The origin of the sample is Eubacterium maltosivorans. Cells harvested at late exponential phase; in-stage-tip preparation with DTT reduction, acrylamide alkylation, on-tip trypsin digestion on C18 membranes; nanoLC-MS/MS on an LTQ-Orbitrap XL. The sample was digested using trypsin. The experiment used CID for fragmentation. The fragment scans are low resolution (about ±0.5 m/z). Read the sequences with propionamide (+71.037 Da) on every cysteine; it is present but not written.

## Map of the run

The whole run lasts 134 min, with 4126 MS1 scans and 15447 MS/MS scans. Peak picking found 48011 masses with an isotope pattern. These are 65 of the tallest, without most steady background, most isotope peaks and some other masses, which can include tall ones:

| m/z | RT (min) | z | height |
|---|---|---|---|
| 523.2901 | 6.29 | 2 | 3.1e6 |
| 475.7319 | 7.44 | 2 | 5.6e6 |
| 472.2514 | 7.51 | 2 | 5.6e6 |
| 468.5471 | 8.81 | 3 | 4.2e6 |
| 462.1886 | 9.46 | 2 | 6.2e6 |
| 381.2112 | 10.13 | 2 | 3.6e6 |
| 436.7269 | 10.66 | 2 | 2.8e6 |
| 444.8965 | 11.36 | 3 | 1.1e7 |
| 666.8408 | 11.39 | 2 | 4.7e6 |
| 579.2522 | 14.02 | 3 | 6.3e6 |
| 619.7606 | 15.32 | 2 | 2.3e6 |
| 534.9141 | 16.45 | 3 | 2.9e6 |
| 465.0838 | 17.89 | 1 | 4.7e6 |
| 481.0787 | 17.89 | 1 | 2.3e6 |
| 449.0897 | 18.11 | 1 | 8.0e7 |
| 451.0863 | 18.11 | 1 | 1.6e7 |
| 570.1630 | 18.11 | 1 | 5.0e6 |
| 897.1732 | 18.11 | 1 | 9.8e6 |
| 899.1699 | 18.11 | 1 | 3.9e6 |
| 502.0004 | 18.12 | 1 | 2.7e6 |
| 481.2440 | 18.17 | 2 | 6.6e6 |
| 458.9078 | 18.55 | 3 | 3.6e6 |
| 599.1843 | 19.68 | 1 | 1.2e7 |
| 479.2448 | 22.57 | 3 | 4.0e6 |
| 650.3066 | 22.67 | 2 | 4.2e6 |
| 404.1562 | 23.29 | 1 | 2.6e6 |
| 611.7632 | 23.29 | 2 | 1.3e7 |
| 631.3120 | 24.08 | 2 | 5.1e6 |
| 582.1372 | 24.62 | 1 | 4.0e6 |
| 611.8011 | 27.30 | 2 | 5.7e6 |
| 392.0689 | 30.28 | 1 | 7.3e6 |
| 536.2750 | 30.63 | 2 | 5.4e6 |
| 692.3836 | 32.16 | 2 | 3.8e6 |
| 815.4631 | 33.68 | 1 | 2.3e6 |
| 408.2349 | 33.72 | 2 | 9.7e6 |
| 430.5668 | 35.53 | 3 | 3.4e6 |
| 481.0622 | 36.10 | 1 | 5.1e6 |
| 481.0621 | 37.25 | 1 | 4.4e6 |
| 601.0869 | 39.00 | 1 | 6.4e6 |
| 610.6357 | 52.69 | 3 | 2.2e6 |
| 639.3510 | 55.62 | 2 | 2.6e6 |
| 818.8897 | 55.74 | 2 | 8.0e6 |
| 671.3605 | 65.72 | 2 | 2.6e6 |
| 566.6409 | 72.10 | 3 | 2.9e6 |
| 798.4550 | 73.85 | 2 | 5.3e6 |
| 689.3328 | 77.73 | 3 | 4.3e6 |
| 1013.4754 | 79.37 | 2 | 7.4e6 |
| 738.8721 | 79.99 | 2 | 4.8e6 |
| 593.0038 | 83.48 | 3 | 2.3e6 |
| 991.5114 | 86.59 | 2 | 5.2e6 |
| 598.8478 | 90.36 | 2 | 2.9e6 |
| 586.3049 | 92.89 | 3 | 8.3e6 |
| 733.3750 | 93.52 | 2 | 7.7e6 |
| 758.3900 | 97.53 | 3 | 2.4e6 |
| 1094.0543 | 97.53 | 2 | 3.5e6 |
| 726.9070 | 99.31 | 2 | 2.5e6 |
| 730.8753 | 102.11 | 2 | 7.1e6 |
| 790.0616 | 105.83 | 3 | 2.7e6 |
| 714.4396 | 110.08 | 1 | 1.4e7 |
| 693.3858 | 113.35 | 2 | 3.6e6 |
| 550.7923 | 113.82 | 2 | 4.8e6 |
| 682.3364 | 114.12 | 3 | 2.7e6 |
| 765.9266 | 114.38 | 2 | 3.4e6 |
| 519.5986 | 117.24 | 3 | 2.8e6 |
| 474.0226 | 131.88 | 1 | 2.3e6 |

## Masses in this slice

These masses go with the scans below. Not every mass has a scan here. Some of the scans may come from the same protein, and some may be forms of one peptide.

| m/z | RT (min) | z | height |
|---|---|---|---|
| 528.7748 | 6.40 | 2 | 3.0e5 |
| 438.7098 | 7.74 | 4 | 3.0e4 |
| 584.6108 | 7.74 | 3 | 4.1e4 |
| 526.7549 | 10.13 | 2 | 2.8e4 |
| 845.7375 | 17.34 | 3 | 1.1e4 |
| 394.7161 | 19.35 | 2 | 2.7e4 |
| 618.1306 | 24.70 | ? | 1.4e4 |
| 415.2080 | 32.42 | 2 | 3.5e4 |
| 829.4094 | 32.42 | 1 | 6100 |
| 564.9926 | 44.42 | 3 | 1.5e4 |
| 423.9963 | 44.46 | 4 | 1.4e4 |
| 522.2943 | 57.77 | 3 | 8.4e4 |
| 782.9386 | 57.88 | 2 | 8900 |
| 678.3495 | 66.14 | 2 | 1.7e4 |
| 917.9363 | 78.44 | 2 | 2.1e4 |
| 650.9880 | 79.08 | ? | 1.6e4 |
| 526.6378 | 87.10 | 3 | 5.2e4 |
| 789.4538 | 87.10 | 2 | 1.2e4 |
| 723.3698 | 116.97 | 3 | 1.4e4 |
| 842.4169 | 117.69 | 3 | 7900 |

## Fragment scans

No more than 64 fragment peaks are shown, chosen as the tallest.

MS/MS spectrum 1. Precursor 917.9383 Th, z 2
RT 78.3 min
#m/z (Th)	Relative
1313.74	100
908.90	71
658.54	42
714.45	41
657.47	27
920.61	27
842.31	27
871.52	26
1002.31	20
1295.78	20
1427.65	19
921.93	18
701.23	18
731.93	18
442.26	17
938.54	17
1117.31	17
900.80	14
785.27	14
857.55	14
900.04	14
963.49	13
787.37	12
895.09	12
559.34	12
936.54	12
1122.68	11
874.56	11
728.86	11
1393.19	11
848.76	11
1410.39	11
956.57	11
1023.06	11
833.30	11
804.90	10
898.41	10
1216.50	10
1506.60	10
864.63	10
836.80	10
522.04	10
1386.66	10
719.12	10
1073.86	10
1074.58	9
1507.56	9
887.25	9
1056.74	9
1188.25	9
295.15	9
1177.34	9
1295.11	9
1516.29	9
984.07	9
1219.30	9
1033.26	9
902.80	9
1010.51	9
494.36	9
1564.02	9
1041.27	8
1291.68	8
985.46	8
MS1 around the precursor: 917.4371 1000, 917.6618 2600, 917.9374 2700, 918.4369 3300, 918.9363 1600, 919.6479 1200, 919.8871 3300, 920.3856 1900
Suggested sequence: YMINPVDSQETDLGPR (prob. 0.99)
Fragment ions: b2 at 295.15 | y4 at 442.26 | a4 at 494.36 | b4 at 522.04 | y10^2 at 559.34 | y12^2 at 657.47 | y6 at 658.54 | b6-NH3 at 701.23 | y13^2 at 714.45 | y7 at 787.37 | b7 at 833.30 | y8-NH3 at 898.41 | precursor-H2O^2 at 908.90 | y9-NH3 at 985.46 | y9 at 1002.31 | y10 at 1117.31 | b10 at 1177.34 | y11 at 1216.50 | y12 at 1313.74 | y13 at 1427.65 | b13 at 1506.60 | b13 iso1 at 1507.56

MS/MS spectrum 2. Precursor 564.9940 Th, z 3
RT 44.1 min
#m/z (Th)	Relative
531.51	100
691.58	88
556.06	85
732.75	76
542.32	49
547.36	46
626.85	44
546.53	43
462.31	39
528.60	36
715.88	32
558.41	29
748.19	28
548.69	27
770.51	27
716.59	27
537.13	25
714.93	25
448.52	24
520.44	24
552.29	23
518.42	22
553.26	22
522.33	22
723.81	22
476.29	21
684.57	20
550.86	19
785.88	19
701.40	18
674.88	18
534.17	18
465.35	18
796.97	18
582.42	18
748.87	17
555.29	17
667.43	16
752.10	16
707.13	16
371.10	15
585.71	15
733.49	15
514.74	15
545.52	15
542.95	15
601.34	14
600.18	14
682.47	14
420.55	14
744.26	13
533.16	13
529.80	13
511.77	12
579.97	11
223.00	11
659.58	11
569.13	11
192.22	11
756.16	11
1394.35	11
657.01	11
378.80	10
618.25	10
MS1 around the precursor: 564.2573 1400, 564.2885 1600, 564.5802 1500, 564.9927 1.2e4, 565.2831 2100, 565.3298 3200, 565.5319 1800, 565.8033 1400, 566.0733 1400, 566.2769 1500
Suggested sequence: TPIEDTLPGKLPQRK (prob. 0.99)
Fragment ions: y8^2 at 462.31 | y4 at 528.60 | y14^3 at 531.51 | b5 at 556.06 | y11^2 at 626.85 | y12^2 at 691.58 | y13^2 at 748.19 | b7 at 770.51

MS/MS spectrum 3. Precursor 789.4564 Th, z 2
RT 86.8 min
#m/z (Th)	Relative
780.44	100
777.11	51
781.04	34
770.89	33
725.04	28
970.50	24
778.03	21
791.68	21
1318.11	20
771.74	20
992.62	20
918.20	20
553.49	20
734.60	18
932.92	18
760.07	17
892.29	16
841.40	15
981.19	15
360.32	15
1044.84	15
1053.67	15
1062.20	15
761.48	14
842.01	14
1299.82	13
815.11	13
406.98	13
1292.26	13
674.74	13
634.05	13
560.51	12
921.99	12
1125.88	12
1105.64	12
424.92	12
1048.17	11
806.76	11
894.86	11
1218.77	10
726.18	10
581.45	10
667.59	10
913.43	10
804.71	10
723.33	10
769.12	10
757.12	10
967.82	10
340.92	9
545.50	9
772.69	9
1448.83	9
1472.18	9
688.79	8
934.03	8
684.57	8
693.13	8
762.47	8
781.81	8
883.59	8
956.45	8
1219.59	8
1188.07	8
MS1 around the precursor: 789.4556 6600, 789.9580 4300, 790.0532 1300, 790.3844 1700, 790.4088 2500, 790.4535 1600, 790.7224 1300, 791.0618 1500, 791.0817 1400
Suggested sequence: ERPQPGDVILLVGGK (prob. 0.99)
Fragment ions: y4 at 360.32 | b10^2 at 553.49 | y14^2 at 725.04 | b9 at 992.62 | b10 at 1105.64 | b11 at 1218.77 | b11 iso1 at 1219.59 | b12-H2O at 1299.82 | y14 at 1448.83

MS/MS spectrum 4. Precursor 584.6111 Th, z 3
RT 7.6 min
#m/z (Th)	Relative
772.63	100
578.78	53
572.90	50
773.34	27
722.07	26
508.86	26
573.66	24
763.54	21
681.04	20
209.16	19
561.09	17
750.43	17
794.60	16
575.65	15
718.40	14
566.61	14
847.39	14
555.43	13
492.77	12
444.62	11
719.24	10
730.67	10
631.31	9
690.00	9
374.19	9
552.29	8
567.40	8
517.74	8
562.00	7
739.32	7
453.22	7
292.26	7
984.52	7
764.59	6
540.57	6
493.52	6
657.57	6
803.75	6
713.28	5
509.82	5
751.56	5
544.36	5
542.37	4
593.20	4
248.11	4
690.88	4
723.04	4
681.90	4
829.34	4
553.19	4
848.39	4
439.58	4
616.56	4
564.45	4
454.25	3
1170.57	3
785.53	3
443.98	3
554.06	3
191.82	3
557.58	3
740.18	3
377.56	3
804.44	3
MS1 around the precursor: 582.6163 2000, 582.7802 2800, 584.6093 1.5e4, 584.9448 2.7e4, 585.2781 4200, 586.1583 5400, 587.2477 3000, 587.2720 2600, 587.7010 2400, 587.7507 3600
Suggested sequence: AHTEESIHESGAEVQK (prob. 0.99)
Fragment ions: b2 at 209.16 | y3 at 374.19 | b8^2 at 453.22 | y9^2 at 492.77 | b9-H2O^2 at 508.86 | b9^2 at 517.74 | b10-H2O^2 at 552.29 | b10^2 or y15^3 at 561.09 | precursor-H2O^3 at 578.78 | y6 at 631.31 | b13-H2O^2 at 681.04 | b13^2 at 690.00 | y7 at 718.40 | y13^2 at 722.07 | b14^2 at 739.32 | y14-H2O^2 at 763.54 | y14^2 at 772.63 | b15-H2O^2 at 794.60 | y8 at 847.39 | y8 iso1 at 848.39 | y9 at 984.52

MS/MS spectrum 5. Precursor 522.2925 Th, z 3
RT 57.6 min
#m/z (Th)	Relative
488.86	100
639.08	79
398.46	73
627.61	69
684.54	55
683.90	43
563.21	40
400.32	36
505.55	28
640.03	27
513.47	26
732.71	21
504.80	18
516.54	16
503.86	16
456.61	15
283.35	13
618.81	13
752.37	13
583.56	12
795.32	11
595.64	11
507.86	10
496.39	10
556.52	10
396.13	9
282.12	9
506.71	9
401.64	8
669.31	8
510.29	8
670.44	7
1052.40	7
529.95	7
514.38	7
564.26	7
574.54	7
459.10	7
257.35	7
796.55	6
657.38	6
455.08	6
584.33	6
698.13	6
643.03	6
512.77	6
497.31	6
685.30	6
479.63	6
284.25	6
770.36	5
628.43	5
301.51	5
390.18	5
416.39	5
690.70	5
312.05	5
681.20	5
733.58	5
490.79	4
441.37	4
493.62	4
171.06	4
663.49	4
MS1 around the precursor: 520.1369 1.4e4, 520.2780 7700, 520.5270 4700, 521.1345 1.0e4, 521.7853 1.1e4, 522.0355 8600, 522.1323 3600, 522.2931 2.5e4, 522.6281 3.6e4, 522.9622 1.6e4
Compared with scan 2, the neutral mass is about 128.10 Da lighter. Shared peaks include scan 2's b5 and b7. Moved by the same mass, divided by the ion's charge: scan 2's y4 to 400.32 (y3 here), y8^2 to 398.46 (y7^2 here), y11^2 to 563.21 (y10^2 here), y12^2 to 627.61 (y11^2 here), y13^2 to 683.90 (y12^2 here).
Suggested sequence: TPIEDTLPGKLPQR (prob. 0.99)
Fragment ions: y4^2 at 257.35 | y7^2 at 398.46 | y3 at 400.32 | b4 at 441.37 | y8^2 at 455.08 | y12^3 at 456.61 | y13^3 at 488.86 | y4-NH3 or y9-H2O^2 at 496.39 | y9^2 at 505.55 | y4 at 513.47 | y4 iso1 at 514.38 | precursor-H2O^3 at 516.54 | b5 at 556.52 | y10^2 at 563.21 | b11^2 at 583.56 | y11^2 at 627.61 | b6 at 657.38 | y12^2 at 683.90 | y13^2 at 732.71 | b7 at 770.36

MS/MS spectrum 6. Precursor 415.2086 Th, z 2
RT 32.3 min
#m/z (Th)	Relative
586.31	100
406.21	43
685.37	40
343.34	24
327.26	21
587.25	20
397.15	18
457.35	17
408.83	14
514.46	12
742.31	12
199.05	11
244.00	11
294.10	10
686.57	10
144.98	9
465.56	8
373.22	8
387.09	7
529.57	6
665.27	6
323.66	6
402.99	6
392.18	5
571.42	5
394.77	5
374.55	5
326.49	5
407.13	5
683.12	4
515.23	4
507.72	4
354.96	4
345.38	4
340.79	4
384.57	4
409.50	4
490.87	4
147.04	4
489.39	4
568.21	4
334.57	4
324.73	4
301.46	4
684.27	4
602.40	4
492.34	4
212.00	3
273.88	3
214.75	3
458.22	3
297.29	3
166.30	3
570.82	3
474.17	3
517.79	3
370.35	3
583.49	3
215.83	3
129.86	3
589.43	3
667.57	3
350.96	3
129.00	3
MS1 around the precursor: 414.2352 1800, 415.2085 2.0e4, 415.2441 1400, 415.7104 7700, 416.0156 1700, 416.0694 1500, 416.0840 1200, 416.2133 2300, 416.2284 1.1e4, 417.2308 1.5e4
Suggested sequence: SGVEYFK (prob. 0.99)
Fragment ions: b2 at 144.98 | y1 at 147.04 | b3 at 244.00 | y2 at 294.10 | y5^2 at 343.34 | b4 at 373.22 | precursor-H2O^2 at 406.21 | y3 at 457.35 | y3 iso1 at 458.22 | y4-H2O at 568.21 | y4 at 586.31 | y4 iso1 at 587.25 | b6-H2O at 665.27 | y5 at 685.37 | y5 iso1 at 686.57 | y6 at 742.31

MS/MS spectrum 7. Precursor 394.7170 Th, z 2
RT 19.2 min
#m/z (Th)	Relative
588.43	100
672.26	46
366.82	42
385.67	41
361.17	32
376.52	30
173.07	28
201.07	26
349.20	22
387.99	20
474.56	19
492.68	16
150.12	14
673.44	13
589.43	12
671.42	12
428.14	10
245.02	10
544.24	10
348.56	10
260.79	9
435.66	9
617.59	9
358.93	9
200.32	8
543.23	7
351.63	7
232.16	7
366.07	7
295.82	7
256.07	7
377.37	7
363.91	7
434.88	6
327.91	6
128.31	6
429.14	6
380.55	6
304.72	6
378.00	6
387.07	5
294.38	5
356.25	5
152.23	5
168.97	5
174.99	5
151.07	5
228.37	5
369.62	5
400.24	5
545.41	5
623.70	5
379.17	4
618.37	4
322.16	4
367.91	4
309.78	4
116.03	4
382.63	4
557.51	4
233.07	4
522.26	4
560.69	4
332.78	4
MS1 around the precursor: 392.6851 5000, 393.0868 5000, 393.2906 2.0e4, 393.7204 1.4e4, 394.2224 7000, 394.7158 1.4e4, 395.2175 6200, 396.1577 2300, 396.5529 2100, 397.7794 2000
Suggested sequence: SLNIEGR (prob. 0.98)
Fragment ions: a2 at 173.07 | y1 at 174.99 | b2 at 201.07 | y2 at 232.16 | y3 at 361.17 | precursor-H2O^2 at 385.67 | b4 at 428.14 | y5 at 588.43 | y5 iso1 at 589.43

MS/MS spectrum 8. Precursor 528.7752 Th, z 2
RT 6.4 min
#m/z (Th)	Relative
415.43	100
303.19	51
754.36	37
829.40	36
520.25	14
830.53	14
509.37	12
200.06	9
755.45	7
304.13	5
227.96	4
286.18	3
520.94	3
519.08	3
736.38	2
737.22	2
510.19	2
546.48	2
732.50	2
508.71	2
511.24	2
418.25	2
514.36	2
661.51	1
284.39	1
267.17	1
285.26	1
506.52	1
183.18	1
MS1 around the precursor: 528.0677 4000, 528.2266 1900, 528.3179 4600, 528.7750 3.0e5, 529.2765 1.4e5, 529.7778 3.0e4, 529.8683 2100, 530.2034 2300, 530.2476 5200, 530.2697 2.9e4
Suggested sequence: NIPGEKDQR (prob. 0.99)
Fragment ions: a2 at 200.06 | y2-NH3 at 286.18 | y2 at 303.19 | y7^2 at 415.43 | y3 at 418.25 | b7-H2O at 736.38 | b7 at 754.36 | b7 iso1 at 755.45 | y7 at 829.40 | y7 iso1 at 830.53

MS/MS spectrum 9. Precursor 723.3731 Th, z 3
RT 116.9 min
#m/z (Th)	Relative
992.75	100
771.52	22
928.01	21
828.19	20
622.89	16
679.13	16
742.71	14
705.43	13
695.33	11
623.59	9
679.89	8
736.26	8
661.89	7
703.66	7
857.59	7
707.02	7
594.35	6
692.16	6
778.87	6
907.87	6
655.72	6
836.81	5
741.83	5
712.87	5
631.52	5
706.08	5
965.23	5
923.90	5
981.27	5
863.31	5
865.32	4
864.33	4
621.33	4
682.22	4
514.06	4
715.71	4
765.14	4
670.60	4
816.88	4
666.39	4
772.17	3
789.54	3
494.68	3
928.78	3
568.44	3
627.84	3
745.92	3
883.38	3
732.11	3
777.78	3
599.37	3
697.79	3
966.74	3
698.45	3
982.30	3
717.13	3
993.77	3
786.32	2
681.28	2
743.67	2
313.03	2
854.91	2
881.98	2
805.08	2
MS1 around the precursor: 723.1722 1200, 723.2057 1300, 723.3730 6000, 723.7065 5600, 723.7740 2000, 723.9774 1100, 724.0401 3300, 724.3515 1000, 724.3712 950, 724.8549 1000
Suggested sequence: AIEEAIALIGQADEHLM(ox)EAK (prob. 0.98)
Fragment ions: y11^2 at 622.89 | y12^2 at 679.13 | b7 at 698.45 | y14^2 at 771.52 | y15^2 at 828.19 | y17^2 at 928.01 | y18^2 at 992.75

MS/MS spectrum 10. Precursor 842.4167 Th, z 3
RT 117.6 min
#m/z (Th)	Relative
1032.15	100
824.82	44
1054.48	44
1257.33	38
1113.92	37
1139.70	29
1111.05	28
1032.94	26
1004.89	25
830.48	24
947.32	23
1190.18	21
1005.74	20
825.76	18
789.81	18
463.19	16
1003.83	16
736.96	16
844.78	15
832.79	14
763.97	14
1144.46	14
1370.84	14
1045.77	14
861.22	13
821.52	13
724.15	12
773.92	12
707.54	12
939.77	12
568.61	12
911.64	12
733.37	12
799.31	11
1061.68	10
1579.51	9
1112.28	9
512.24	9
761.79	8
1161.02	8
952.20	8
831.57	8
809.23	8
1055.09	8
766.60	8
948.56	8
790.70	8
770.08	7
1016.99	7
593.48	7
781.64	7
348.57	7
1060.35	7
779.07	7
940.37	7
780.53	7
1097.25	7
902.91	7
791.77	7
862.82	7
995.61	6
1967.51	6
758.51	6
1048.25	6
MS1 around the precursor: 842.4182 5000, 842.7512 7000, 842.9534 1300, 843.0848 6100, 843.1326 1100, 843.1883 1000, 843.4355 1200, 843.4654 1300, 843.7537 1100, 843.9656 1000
Suggested sequence: DALYGEDTDRPMTLMDLAVIGTK (prob. 0.99)
Fragment ions: b4 at 463.19 | b10^2 at 568.61 | b13-H2O^2 at 724.15 | b13^2 at 733.37 | b7 at 763.97 | y14^2 at 773.92 | b14^2 at 789.81 | y8-NH3 at 799.31 | y9 at 947.32 | a9 at 952.20 | y18^2 at 1003.83 | b18^2 at 1004.89 | y19^2 at 1032.15 | b19-H2O^2 or b19-NH3^2 at 1045.77 | b19^2 at 1054.48 | y10 at 1060.35 | b20^2 at 1111.05 | y20^2 at 1113.92 | b21^2 at 1139.70 | y11-NH3 at 1144.46 | y21-H2O^2 at 1161.02 | b22^2 at 1190.18

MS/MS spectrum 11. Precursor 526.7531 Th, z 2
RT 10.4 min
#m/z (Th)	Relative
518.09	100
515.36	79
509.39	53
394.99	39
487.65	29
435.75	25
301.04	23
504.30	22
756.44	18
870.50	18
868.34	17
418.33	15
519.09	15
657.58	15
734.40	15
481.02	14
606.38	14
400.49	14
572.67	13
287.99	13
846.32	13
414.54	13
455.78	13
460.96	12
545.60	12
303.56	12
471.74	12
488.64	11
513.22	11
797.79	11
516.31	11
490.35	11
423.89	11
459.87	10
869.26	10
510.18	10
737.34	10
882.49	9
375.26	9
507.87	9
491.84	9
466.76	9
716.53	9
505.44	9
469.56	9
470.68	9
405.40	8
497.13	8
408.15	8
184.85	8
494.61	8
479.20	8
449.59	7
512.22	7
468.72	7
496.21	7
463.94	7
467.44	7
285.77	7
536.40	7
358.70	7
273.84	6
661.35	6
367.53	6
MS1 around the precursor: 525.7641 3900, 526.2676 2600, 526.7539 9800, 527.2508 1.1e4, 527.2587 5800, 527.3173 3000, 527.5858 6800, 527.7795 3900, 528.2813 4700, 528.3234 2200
Suggested sequence: no confident match

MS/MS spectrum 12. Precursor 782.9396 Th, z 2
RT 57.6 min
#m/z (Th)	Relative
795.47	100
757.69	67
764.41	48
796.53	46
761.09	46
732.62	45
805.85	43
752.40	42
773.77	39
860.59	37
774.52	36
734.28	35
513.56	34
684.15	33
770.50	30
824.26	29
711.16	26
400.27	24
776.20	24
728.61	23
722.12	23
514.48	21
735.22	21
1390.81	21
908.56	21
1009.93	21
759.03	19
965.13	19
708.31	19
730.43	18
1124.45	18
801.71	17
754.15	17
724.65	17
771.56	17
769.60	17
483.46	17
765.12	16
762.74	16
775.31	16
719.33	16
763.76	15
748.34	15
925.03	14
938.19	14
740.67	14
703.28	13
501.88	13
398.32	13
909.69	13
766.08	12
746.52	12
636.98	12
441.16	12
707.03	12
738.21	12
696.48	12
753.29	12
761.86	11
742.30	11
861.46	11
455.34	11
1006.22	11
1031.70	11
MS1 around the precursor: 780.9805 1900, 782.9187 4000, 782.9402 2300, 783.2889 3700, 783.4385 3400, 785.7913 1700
Same neutral mass as scan 5, at another charge and at about the same time. Recurring here: scan 5's b4, b7, y3, y4, y7^2, y12^2 and y13^2.
Suggested sequence: TPIEDTLPGKLPQR (prob. 0.99)
Fragment ions: y7^2 at 398.32 | y3 at 400.27 | b4 at 441.16 | y4 at 513.56 | y12^2 at 684.15 | y13^2 at 732.62 | b7-H2O at 752.40 | b7-H2O iso1 at 753.29 | b7 at 770.50 | b7 iso1 at 771.56 | precursor-H2O^2 at 773.77 | y7 at 795.47 | y7 iso1 at 796.53 | y8 at 908.56 | y8 iso1 at 909.69 | b13 at 1390.81

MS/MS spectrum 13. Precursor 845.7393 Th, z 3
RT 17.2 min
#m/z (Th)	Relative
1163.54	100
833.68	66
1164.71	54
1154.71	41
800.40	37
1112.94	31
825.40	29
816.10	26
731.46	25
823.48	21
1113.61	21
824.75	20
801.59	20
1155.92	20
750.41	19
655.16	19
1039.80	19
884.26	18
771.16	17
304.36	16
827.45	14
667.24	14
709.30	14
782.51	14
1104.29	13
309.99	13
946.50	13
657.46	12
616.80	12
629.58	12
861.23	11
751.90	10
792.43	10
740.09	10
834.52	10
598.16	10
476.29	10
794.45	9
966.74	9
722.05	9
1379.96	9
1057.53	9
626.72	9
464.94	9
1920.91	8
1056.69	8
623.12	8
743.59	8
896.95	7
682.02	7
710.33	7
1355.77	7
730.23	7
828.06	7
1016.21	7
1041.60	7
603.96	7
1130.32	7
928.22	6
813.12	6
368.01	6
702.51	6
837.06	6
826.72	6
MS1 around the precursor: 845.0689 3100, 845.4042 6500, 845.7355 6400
Suggested sequence: AHTEESIHESGAEVQKGNPVEER picked at isotope +2 (prob. 0.90) / AHTEESIHESGAEVQ(deam)KGNPVEER picked at isotope +1 (prob. 0.05)
Either deamidation, or the instrument picked a heavier isotope.
Fragment ions (best match): y2 at 304.36 | b3 at 309.99 | y8^2 at 464.94 | y5 at 629.58 | b6 at 655.16 | y6 at 743.59 | y14^2 or b7-H2O at 750.41 | y7-H2O at 782.51 | b15-H2O^2 at 794.45 | y7 at 800.40 | y7 iso1 at 801.59 | y9 at 1056.69 | y20^2 at 1112.94 | y21^2 at 1163.54 | y12 at 1355.77

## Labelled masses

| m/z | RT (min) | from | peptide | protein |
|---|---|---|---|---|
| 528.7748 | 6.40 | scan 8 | NIPGEKDQR | Phosphoribosylformylglycinamidine synthase (A0A4P9C7C1) |
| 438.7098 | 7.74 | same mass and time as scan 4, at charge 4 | AHTEESIHESGAEVQK | Phosphoribosylformylglycinamidine synthase (A0A4P9C7C1) |
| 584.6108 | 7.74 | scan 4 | AHTEESIHESGAEVQK | Phosphoribosylformylglycinamidine synthase (A0A4P9C7C1) |
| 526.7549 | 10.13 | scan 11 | unassigned | - |
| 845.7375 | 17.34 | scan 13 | AHTEESIHESGAEVQKGNPVEER picked at isotope +2 | Phosphoribosylformylglycinamidine synthase (A0A4P9C7C1) |
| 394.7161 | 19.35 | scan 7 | SLNIEGR | Phosphoribosylformylglycinamidine synthase (A0A4P9C7C1) |
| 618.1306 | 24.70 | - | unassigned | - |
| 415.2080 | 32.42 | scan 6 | SGVEYFK | Phosphoribosylformylglycinamidine synthase (A0A4P9C7C1) |
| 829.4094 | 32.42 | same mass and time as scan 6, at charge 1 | SGVEYFK | Phosphoribosylformylglycinamidine synthase (A0A4P9C7C1) |
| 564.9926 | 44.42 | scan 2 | TPIEDTLPGKLPQRK | Phosphoribosylformylglycinamidine synthase (A0A4P9C7C1) |
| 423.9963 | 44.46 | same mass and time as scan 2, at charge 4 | TPIEDTLPGKLPQRK | Phosphoribosylformylglycinamidine synthase (A0A4P9C7C1) |
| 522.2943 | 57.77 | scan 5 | TPIEDTLPGKLPQR | Phosphoribosylformylglycinamidine synthase (A0A4P9C7C1) |
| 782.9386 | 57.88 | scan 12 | TPIEDTLPGKLPQR | Phosphoribosylformylglycinamidine synthase (A0A4P9C7C1) |
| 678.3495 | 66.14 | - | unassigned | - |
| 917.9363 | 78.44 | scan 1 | YMINPVDSQETDLGPR | Phosphoribosylformylglycinamidine synthase (A0A4P9C7C1) |
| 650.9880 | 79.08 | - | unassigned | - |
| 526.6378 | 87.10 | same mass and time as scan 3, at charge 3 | ERPQPGDVILLVGGK | Phosphoribosylformylglycinamidine synthase (A0A4P9C7C1) |
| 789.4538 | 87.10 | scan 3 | ERPQPGDVILLVGGK | Phosphoribosylformylglycinamidine synthase (A0A4P9C7C1) |
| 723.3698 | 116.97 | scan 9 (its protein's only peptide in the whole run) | AIEEAIALIGQADEHLM(ox)EAK | Zinc transporter (A0A4P9CFH4) (rests on one peptide) |
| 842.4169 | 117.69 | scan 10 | DALYGEDTDRPMTLMDLAVIGTK | Phosphoribosylformylglycinamidine synthase (A0A4P9C7C1) |

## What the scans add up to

- Scans 1, 2, 3, 4, 5, 6, 7, 8, 10, 12 and 13: 10 peptides of Phosphoribosylformylglycinamidine synthase (CPZ25_008265, A0A4P9C7C1). These scans cover residues 135-150, 259-281, 369-383, 436-450, 465-487, 846-852, 1219-1227 and 1231-1237 of its 1237 residues.